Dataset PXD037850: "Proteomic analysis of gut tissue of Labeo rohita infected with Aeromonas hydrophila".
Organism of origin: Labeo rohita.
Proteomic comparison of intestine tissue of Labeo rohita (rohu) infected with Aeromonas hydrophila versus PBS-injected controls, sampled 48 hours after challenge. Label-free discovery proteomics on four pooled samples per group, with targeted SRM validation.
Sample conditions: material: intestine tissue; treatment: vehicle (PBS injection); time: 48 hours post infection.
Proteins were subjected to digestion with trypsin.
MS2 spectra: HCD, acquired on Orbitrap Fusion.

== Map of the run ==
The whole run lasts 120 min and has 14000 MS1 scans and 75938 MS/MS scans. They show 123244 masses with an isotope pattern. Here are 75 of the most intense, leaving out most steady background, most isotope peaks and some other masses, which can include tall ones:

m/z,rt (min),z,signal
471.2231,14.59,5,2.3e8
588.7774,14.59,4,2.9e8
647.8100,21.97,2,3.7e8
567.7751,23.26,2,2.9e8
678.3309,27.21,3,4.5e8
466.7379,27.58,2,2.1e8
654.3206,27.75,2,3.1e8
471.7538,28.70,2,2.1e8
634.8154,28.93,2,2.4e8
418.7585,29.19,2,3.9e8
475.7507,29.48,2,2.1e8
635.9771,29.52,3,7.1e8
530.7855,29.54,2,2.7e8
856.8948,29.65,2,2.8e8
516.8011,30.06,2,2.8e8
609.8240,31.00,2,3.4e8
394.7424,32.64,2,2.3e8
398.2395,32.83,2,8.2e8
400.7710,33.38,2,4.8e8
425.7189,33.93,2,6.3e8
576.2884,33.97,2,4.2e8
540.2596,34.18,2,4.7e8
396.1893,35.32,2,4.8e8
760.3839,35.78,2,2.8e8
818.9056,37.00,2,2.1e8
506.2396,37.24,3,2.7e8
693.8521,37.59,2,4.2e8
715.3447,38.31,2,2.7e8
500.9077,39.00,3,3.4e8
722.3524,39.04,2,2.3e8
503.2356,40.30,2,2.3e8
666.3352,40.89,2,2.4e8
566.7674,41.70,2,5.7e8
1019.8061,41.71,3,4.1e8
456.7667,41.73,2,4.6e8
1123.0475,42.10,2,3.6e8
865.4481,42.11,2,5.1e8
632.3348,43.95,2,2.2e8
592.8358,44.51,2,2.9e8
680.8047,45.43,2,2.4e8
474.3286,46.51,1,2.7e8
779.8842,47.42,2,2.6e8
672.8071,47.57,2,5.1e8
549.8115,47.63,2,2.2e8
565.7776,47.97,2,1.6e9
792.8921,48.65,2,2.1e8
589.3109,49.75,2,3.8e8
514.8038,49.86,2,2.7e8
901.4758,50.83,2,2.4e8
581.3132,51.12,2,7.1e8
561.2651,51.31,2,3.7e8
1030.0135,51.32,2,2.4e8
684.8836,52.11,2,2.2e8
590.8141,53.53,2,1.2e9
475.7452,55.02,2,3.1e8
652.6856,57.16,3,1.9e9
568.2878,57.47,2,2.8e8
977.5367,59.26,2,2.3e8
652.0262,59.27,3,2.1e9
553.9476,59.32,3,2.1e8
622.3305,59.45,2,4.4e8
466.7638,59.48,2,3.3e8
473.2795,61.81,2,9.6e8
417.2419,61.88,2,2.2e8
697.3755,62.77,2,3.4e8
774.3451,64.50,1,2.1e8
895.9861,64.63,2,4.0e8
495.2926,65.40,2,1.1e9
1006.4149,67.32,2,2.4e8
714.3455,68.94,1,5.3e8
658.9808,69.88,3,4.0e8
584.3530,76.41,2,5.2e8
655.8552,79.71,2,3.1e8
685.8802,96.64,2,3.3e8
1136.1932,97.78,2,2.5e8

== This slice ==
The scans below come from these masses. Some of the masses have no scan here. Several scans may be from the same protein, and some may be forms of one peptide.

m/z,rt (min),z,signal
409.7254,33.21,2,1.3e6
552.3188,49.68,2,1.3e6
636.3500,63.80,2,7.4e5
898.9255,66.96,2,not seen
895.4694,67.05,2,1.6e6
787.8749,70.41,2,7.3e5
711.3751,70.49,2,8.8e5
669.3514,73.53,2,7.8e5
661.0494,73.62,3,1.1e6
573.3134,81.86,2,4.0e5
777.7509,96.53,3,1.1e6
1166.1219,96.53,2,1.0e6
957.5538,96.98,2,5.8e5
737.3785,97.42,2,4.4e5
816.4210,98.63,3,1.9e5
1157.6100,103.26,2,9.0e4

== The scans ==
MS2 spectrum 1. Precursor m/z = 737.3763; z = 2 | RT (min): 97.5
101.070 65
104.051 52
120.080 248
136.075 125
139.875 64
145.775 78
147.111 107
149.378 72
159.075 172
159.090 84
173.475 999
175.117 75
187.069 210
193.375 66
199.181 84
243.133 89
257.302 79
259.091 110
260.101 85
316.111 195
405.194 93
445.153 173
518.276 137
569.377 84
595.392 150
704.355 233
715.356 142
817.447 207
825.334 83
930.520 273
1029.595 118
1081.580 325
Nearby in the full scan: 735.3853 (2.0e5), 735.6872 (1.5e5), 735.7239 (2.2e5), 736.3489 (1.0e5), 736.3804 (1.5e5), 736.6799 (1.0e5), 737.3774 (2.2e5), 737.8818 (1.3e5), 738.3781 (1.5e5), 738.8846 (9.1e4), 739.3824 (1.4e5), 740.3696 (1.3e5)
Peptide: DAEEVLLWIEEK
Confidence: very strong
Competing matches: none close
Annotated peaks: 147.111 y1, 405.194 y3, 518.276 y4, 704.355 y5, 930.520 y7, 1029.595 y8, 187.069 b2, 316.111 b3, 445.153 b4, 159.075 a2, 159.090 W immonium

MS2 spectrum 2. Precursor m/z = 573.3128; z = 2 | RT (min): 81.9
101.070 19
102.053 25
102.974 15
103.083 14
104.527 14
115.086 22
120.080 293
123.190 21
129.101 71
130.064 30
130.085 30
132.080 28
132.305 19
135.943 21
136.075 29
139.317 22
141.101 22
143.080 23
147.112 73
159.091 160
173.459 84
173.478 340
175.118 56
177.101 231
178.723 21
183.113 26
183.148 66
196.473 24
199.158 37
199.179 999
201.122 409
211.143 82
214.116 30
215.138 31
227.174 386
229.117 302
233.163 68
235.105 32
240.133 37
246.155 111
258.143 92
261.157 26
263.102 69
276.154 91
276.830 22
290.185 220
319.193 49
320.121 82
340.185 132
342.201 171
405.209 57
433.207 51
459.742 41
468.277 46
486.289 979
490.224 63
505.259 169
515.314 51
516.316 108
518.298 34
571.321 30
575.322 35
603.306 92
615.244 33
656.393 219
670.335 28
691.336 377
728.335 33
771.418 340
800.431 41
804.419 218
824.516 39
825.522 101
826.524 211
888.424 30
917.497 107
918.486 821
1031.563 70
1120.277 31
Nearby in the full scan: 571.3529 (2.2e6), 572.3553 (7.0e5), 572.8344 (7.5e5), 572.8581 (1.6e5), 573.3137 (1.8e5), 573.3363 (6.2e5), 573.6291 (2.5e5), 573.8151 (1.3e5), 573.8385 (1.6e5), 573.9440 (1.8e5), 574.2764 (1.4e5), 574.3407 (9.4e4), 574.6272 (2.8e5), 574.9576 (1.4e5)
Peptide: DLLLWGEATK
Confidence: strong
Competing matches: none close
Annotated peaks: 147.112 y1, 319.193 y3, 505.259 y5, 691.336 y6, 804.419 y7, 917.497 y8, 229.117 b2, 342.201 b3, 129.101 y1-18, 130.085 y1-17, 201.122 a2, 102.053 E immonium, 159.091 W immonium
Probable co-eluting peptide: LLFDGIPLEK, charge 2, m/z 572.83; its peaks: 227.174 b2, 276.154 y2, 486.289 y4, 656.393 y6, 771.418 y7, 918.486 y8, 1031.563 y9

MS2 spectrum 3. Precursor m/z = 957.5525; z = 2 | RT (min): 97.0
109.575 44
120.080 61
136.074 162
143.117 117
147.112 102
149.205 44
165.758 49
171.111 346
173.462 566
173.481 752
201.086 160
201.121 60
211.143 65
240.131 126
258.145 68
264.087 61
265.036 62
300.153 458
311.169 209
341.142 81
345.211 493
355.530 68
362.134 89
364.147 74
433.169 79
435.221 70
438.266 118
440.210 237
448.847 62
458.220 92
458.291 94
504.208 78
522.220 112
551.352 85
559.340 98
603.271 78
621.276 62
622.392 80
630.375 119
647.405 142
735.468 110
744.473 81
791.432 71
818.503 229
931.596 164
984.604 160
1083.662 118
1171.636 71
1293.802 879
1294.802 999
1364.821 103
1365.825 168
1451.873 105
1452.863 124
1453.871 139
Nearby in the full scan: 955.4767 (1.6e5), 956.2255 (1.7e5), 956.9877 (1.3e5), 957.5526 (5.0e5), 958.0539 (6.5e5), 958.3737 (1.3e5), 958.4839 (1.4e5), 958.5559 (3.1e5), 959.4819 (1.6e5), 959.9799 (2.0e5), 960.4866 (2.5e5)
Peptide: VAEYSAPLVQILATIPTK
Confidence: very strong
Competing matches: none close
Annotated peaks: 147.112 y1, 345.211 y3, 458.291 y4, 559.340 y5, 630.375 y6, 984.604 y9, 1083.662 y10, 1293.802 y12, 647.405 y12^2, 1451.873 y14, 171.111 b2, 300.153 b3, 621.276 b6, 1171.636 b11, 603.271 b6-18, 143.117 a2, 364.147 internal-AEY, 438.266 internal-PLVQ, 551.352 internal-PLVQI, 136.074 Y immonium, 1294.802 y12 M+1

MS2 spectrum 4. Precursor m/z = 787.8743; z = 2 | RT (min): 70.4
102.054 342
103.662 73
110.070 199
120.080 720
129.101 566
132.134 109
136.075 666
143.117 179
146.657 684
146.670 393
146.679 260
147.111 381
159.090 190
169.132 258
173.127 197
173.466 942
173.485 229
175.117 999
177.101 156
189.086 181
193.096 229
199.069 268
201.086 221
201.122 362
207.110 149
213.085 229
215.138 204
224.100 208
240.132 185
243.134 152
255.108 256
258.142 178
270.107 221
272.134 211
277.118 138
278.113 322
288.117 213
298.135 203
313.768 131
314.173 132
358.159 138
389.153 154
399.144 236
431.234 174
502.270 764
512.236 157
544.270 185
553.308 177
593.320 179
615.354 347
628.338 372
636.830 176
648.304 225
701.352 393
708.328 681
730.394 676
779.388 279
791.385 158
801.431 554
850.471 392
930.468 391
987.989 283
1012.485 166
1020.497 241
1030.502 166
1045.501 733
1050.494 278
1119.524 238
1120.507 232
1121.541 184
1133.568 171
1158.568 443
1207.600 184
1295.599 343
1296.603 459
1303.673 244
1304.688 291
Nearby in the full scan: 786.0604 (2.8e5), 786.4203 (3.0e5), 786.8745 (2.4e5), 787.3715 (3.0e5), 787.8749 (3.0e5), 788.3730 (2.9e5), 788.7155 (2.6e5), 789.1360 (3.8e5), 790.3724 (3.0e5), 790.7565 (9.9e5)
Peptide: ESAELDEWIAQQR
Confidence: very strong
Competing matches: none close
Annotated peaks: 175.117 y1, 431.234 y3, 502.270 y4, 615.354 y5, 801.431 y6, 930.468 y7, 1045.501 y8, 1158.568 y9, 288.117 b3, 199.069 b2-18, 270.107 b3-18, 399.144 b4-18, 512.236 b5-18, 102.054 a1, 189.086 a2, 358.159 internal-ELD, 159.090 W immonium

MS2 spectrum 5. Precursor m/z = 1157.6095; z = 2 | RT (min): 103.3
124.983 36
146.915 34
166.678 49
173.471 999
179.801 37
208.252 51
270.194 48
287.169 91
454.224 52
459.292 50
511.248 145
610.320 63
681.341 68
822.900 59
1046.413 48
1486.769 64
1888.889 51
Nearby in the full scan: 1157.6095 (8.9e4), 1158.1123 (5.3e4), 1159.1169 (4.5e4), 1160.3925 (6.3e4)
Peptide: [Gln->pyro-Glu]-QTLQGVAFPLDGEAVAALQQFK
Confidence: weak
Competing matches: none close
Annotated peaks: 1486.769 y14, 454.224 b4, 511.248 b5, 610.320 b6

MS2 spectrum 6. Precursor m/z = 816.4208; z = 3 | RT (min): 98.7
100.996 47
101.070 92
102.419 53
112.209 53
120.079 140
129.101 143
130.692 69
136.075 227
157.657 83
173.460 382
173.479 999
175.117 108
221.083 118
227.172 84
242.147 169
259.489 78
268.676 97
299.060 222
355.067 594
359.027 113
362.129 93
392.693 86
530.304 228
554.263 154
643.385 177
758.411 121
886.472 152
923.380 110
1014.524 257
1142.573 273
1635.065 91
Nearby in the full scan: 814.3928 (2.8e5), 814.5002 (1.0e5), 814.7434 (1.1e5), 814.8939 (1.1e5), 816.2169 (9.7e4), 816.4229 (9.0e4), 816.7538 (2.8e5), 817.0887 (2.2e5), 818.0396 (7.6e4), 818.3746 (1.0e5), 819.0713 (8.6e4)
Peptide: ESYLEDTLQLIQQQDLGGLQR
Confidence: strong
Competing matches: none close
Annotated peaks: 175.117 y1, 530.304 y5, 643.385 y6, 758.411 y7, 886.472 y8, 1014.524 y9, 1142.573 y10, 362.129 b3-18, 101.070 Q immonium, 136.075 Y immonium

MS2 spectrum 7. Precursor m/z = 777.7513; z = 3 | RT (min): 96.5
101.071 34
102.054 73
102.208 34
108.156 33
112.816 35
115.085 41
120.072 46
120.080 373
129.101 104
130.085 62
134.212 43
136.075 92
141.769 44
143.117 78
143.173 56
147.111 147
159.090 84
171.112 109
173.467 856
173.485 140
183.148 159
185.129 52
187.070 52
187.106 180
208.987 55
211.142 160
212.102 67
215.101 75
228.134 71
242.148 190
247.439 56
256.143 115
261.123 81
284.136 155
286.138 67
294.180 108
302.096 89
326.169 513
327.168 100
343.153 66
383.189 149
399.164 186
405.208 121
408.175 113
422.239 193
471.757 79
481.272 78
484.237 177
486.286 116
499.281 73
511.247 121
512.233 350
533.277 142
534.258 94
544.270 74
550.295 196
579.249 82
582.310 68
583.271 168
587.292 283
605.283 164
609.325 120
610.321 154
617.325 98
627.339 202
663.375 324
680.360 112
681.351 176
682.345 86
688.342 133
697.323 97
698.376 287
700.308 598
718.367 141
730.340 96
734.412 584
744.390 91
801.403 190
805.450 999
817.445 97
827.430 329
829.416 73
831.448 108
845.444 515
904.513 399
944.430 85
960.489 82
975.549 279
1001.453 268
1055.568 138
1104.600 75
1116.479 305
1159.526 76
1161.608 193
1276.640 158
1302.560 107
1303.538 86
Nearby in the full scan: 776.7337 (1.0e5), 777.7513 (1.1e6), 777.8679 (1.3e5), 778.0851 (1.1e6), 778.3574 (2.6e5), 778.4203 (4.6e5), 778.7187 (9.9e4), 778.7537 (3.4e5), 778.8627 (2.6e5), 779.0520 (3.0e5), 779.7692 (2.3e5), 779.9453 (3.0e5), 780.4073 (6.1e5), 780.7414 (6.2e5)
Peptide: QTLQGVAFPLDGEAVAALQQFK
Confidence: very strong
Competing matches: none close
Annotated peaks: 147.111 y1, 294.180 y2, 422.239 y3, 550.295 y4, 663.375 y5, 734.412 y6, 805.450 y7, 904.513 y8, 975.549 y9, 1104.600 y10, 1161.608 y11, 1276.640 y12, 627.339 b6, 698.376 b7, 845.444 b8, 1055.568 b10, 129.101 y1-18, 130.085 y1-17, 405.208 y3-17, 533.277 y4-17, 212.102 b2-18, 326.169 b3-17, 511.247 b5-17, 609.325 b6-18, 610.321 b6-17, 680.360 b7-18, 681.351 b7-17, 827.430 b8-18, 101.071 a1, 817.445 a8, 143.117 internal-VA-28, 171.112 internal-VA, 183.148 internal-PL-28, 187.070 internal-GE, 211.142 internal-PL, 228.134 internal-GVA, 242.148 internal-LQ, 286.138 internal-LDG, 302.096 internal-DGE, 383.189 internal-PLDG, 512.233 internal-PLDGE, 583.271 internal-PLDGEA, 102.054 E immonium, 120.080 F immonium

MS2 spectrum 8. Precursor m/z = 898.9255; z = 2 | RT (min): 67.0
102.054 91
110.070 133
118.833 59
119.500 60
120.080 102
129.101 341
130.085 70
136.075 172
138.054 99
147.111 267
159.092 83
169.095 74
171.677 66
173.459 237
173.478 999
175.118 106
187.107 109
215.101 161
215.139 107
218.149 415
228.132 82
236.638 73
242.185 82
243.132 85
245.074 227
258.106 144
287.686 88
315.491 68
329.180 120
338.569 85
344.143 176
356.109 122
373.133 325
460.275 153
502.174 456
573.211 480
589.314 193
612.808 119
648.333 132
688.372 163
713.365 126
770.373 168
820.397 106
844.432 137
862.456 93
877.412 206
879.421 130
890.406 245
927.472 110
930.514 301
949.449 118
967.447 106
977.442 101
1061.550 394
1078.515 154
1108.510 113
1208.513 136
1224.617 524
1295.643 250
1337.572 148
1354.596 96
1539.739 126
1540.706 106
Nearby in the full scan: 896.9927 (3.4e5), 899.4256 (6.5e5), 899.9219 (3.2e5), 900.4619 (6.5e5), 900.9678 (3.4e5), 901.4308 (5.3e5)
Peptide: none found

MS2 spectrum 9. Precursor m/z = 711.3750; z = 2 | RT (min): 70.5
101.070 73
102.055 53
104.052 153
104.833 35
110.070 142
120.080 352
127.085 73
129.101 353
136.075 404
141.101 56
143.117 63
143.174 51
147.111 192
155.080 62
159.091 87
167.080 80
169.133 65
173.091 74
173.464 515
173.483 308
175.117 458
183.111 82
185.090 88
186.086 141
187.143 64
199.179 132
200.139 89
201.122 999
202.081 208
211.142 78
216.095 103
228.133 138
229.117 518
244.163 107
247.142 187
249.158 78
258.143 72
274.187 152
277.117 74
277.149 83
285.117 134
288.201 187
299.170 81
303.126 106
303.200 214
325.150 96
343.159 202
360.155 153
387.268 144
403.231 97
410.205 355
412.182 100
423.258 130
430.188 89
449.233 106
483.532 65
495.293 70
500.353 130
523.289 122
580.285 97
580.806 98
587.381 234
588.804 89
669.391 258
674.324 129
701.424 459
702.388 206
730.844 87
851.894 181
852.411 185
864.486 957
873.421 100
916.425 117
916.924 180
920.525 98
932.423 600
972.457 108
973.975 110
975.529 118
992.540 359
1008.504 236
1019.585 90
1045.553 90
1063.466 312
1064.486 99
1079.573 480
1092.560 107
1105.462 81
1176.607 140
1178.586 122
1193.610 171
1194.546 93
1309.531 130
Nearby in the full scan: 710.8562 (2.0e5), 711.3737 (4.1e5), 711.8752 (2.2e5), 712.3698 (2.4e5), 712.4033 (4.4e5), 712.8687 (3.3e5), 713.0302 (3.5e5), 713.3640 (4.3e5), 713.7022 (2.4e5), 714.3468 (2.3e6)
Peptide: DLNSQYNSLLVR
Confidence: very strong
Competing matches: none close
Annotated peaks: 175.117 y1, 274.187 y2, 387.268 y3, 500.353 y4, 587.381 y5, 701.424 y6, 864.486 y7, 992.540 y8, 1079.573 y9, 1193.610 y10, 229.117 b2, 343.159 b3, 430.188 b4, 975.529 y8-17, 1176.607 y10-17, 588.804 y10-17^2, 325.150 b3-18, 412.182 b4-18, 201.122 a2, 101.070 Q immonium, 136.075 Y immonium

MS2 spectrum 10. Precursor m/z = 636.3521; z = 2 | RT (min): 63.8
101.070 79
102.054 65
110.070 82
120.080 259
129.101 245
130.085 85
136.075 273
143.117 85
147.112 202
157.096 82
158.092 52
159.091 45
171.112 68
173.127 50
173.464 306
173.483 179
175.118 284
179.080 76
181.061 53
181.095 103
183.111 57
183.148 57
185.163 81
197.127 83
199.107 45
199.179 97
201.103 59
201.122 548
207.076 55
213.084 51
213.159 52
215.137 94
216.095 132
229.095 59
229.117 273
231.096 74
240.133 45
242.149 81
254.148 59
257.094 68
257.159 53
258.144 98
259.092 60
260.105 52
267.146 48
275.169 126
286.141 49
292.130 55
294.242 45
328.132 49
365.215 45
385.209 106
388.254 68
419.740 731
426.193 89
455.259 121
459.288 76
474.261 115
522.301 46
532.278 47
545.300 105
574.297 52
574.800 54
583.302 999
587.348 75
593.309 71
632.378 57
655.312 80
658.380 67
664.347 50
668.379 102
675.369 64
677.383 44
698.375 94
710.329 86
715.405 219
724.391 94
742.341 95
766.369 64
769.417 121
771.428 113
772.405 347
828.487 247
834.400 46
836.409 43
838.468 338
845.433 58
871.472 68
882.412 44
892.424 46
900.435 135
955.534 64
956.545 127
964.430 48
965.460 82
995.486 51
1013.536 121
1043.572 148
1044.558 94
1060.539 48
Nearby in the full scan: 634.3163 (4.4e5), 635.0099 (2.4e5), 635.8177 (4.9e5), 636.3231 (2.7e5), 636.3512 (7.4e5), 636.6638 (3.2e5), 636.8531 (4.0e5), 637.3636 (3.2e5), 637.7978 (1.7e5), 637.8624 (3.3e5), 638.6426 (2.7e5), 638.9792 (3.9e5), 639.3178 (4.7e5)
Peptide: DLSQIQQAIQK
Confidence: very strong
Competing matches: none close
Annotated peaks: 147.112 y1, 275.169 y2, 388.254 y3, 459.288 y4, 587.348 y5, 715.405 y6, 828.487 y7, 956.545 y8, 1043.572 y9, 229.117 b2, 129.101 y1-18, 130.085 y1-17, 257.159 y2-18, 258.144 y2-17, 698.375 y6-17, 426.193 b4-18, 201.122 a2, 101.070 Q immonium

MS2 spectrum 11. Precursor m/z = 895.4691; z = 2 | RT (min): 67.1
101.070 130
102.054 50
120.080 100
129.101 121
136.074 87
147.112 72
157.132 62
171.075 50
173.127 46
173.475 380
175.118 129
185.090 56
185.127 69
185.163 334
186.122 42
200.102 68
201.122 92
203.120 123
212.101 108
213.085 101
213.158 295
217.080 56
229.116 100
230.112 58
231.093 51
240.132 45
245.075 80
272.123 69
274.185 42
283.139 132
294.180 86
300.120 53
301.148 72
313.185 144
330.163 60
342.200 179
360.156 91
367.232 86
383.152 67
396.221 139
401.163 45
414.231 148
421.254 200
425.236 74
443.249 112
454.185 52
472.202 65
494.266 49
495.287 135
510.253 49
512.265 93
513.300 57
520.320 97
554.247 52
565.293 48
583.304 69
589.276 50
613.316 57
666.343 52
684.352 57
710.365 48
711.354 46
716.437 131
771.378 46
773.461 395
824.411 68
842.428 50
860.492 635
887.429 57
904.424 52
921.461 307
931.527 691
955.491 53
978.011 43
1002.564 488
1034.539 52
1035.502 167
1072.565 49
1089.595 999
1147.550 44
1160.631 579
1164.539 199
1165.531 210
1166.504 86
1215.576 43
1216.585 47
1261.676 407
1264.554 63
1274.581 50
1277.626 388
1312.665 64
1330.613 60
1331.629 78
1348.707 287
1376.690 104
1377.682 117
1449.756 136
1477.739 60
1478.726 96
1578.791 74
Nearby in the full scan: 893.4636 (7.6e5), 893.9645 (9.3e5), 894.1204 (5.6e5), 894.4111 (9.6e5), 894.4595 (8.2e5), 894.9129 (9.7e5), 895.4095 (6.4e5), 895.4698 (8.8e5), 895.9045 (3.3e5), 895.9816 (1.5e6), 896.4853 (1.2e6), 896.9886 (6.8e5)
Peptide: LAQTVIENPNSLSEFK
Confidence: very strong
Competing matches: none close
Annotated peaks: 147.112 y1, 294.180 y2, 510.253 y4, 710.365 y6, 824.411 y7, 921.461 y8, 1035.502 y9, 1164.539 y10, 1277.626 y11, 1376.690 y12, 1477.739 y13, 185.127 b2, 313.185 b3, 414.231 b4, 513.300 b5, 129.101 y1-18, 904.424 y8-17, 396.221 b4-18, 495.287 b5-18, 1478.726 b14-18, 157.132 a2, 101.070 Q immonium, 102.054 E immonium, 120.080 F immonium
Probable co-eluting peptide: LVETSTASAASGPVVFVR, charge 2, m/z 895.99; its peaks: 175.118 y1, 213.158 b2, 274.185 y2, 342.200 b3, 421.254 y3, 443.249 b4, 520.320 y4, 716.437 y6, 773.461 y7, 860.492 y8, 931.527 y9, 1002.564 y10, 1089.595 y11, 1160.631 y12, 1261.676 y13, 1348.707 y14, 1449.756 y15, 1578.791 y16

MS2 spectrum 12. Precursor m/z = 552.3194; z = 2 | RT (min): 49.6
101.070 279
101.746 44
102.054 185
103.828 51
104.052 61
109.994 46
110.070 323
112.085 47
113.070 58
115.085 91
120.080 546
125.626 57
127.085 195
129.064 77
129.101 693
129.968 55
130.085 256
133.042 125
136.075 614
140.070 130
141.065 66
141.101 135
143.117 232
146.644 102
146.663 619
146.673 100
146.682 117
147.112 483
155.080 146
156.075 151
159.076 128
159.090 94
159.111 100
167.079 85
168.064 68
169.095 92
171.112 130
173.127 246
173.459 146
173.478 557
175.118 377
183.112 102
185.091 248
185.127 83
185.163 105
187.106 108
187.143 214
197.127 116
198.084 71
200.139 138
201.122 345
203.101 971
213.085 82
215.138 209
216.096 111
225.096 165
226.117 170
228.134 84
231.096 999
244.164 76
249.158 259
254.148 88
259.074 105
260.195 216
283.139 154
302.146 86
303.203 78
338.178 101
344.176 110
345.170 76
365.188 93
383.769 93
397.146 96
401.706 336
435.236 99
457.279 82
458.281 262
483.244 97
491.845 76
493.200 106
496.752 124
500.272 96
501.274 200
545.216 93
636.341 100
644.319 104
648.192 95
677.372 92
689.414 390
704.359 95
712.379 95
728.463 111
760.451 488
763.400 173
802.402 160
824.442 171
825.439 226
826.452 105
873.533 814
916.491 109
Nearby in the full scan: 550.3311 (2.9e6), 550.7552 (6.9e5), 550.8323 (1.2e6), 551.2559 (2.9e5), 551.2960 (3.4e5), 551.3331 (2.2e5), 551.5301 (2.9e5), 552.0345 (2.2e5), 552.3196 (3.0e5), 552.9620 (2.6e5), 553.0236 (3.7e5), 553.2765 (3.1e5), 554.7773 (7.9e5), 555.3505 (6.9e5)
Peptide: TELATQSLIK
Confidence: very strong
Competing matches: none close
Annotated peaks: 147.112 y1, 260.195 y2, 689.414 y6, 760.451 y7, 873.533 y8, 231.096 b2, 344.176 b3, 644.319 b6, 129.101 y1-18, 130.085 y1-17, 213.085 b2-18, 203.101 a2, 101.070 Q immonium, 102.054 E immonium

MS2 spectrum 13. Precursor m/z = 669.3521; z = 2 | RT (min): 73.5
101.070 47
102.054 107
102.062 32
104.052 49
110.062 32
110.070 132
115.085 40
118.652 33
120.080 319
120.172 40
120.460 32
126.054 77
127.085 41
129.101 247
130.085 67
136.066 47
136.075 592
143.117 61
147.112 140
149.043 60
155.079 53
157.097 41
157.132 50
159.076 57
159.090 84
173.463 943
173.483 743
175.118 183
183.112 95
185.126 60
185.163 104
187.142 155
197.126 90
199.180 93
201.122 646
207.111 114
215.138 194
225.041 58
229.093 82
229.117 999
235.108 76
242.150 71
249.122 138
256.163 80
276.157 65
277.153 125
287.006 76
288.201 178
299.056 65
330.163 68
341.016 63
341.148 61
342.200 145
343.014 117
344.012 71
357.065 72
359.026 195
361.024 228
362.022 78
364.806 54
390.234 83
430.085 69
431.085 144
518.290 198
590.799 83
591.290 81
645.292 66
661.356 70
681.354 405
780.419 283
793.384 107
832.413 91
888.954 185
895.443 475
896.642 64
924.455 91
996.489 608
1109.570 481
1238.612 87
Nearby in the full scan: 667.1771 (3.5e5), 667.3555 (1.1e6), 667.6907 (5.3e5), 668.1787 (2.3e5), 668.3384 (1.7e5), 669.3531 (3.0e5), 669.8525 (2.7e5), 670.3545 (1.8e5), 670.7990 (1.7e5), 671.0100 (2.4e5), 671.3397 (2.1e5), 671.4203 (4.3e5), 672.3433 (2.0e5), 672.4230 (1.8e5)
Peptide: VELTDVYTELR
Confidence: very strong
Competing matches: none close
Annotated peaks: 175.118 y1, 288.201 y2, 518.290 y4, 681.354 y5, 780.419 y6, 895.443 y7, 996.489 y8, 1109.570 y9, 1238.612 y10, 229.117 b2, 342.200 b3, 201.122 a2, 187.142 internal-LT-28, 197.126 internal-LT-18, 215.138 internal-LT, 330.163 internal-LTD, 102.054 E immonium, 136.075 Y immonium

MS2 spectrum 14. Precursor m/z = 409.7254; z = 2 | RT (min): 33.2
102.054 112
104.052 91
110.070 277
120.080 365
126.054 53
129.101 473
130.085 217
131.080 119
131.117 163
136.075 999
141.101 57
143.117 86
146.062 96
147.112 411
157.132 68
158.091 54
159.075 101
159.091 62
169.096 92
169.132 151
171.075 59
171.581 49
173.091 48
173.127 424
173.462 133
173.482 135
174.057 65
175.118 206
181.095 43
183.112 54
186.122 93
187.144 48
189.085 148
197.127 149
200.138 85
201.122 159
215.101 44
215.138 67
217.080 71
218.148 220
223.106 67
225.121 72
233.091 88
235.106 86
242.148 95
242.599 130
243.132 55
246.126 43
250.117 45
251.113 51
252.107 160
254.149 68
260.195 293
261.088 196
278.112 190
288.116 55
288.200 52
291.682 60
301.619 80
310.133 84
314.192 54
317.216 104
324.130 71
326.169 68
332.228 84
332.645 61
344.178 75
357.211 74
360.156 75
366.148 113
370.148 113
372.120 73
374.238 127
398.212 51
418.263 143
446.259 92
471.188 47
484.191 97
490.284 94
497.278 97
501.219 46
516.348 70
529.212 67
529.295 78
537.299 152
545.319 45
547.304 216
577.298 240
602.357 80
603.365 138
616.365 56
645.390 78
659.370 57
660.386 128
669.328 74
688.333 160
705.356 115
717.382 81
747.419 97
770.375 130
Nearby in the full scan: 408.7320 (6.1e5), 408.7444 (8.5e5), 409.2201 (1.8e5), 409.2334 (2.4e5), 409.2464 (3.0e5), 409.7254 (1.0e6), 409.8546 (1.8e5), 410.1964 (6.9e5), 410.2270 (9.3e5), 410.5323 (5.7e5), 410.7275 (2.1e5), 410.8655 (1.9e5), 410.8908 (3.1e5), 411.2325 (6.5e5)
Peptide: LQMEVAK
Confidence: very strong
Competing matches: none close
Annotated peaks: 147.112 y1, 218.148 y2, 317.216 y3, 446.259 y4, 577.298 y5, 705.356 y6, 242.148 b2, 129.101 y1-18, 130.085 y1-17, 200.138 y2-18, 201.122 y2-17, 688.333 y6-17, 344.178 y6-18^2, 225.121 b2-17, 102.054 E immonium, 104.052 M immonium
Probable co-eluting peptide: ASLEGTLK, charge 2, m/z 409.73; its peaks: 159.075 b2, 260.195 y2, 418.263 y4, 547.304 y5, 660.386 y6, 747.419 y7

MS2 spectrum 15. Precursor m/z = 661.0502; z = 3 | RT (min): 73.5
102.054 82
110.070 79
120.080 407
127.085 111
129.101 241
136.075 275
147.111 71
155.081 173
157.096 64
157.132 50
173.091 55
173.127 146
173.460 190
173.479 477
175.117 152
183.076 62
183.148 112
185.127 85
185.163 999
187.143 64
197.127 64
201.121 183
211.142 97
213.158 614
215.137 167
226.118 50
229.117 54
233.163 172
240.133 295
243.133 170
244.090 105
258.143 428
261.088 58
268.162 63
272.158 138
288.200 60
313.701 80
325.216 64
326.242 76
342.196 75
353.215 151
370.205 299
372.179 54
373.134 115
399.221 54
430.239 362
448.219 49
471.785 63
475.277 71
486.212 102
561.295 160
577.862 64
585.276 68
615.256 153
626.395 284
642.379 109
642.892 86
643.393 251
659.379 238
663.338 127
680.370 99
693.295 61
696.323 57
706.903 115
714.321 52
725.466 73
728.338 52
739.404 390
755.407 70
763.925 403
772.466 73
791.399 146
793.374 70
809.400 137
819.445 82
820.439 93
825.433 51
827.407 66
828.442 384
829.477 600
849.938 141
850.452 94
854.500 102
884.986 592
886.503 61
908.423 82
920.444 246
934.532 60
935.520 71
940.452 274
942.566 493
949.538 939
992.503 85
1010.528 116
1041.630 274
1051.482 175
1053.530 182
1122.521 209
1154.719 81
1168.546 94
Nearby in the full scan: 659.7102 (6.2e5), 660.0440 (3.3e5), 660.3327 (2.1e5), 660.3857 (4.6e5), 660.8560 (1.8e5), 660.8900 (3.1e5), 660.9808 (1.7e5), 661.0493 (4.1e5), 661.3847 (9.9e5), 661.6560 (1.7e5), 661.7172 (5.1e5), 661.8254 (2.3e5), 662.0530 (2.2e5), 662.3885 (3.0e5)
Peptide: IVIENEELVLGLTKPASR
Confidence: very strong
Competing matches: none close
Annotated peaks: 175.117 y1, 430.239 y4, 659.379 y6, 772.466 y7, 829.477 y8, 942.566 y9, 471.785 y9^2, 1041.630 y10, 1154.719 y11, 577.862 y11^2, 642.379 y12^2, 706.903 y13^2, 763.925 y14^2, 828.442 y15^2, 884.986 y16^2, 934.532 y17^2, 213.158 b2, 326.242 b3, 827.407 b7, 755.407 y14-17^2, 819.445 y15-18^2, 809.400 b7-18, 185.163 a2, 272.158 internal-GLT, 373.134 internal-ENE, 486.212 internal-IENE, 102.054 E immonium
Probable co-eluting peptide: GPIIMELQTYR, charge 2, m/z 660.85; its peaks: 155.081 b2, 268.162 b3, 680.370 y5, 940.452 y7, 1053.530 y8

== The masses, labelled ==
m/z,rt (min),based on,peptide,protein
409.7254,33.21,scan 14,LQMEVAK,Twinfilin-1 (A0A498NTA0)
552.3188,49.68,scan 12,TELATQSLIK,Spectrin beta non-erythrocytic 5 (A0A498MEI2)
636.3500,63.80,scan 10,DLSQIQQAIQK,Spectrin beta non-erythrocytic 5 (A0A498MEI2)
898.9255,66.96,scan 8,not assigned,-
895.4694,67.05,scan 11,LAQTVIENPNSLSEFK,Uncharacterized protein (A0A498NKK7)
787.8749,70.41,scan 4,ESAELDEWIAQQR,Spectrin beta non-erythrocytic 5 (A0A498MEI2)
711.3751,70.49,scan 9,DLNSQYNSLLVR,Spectrin beta non-erythrocytic 5 (A0A498MEI2)
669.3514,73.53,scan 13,VELTDVYTELR,Spectrin beta non-erythrocytic 5 (A0A498MEI2)
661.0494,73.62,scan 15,IVIENEELVLGLTKPASR,Twinfilin-1 (A0A498NTA0)
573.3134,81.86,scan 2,DLLLWGEATK,Spectrin beta non-erythrocytic 5 (A0A498MEI2)
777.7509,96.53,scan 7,QTLQGVAFPLDGEAVAALQQFK,Twinfilin-1 (A0A498NTA0)
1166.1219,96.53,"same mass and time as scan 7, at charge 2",QTLQGVAFPLDGEAVAALQQFK,Twinfilin-1 (A0A498NTA0)
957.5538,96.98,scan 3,VAEYSAPLVQILATIPTK,Uncharacterized protein (A0A498NKK7)
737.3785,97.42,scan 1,DAEEVLLWIEEK,Spectrin beta non-erythrocytic 5 (A0A498MEI2)
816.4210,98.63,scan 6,ESYLEDTLQLIQQQDLGGLQR,Spectrin beta non-erythrocytic 5 (A0A498MEI2)
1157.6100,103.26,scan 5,[Gln->pyro-Glu]-QTLQGVAFPLDGEAVAALQQFK (uncertain),"Twinfilin-1 (A0A498NTA0), if the peptide is right"

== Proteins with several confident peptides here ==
- Scans 1, 2, 4, 6, 9, 10, 12 and 13: 8 peptides of Spectrin beta non-erythrocytic 5 (ROHU_007267, A0A498MEI2). These scans cover residues 44-54, 408-428, 583-594, 637-647, 1178-1187, 1386-1397, 1724-1733 and 1805-1817 of its 4061 residues.
- Scans 3 and 11: 2 peptides of Uncharacterized protein (ROHU_016248, A0A498NKK7). These scans cover residues 1500-1517 and 1875-1890 of its 2043 residues.
- Scans 7, 14 and 15: 3 peptides of Twinfilin-1 (ROHU_003826, A0A498NTA0). These scans cover residues 30-47, 171-192 and 285-291 of its 348 residues. Scan 5 may belong here too.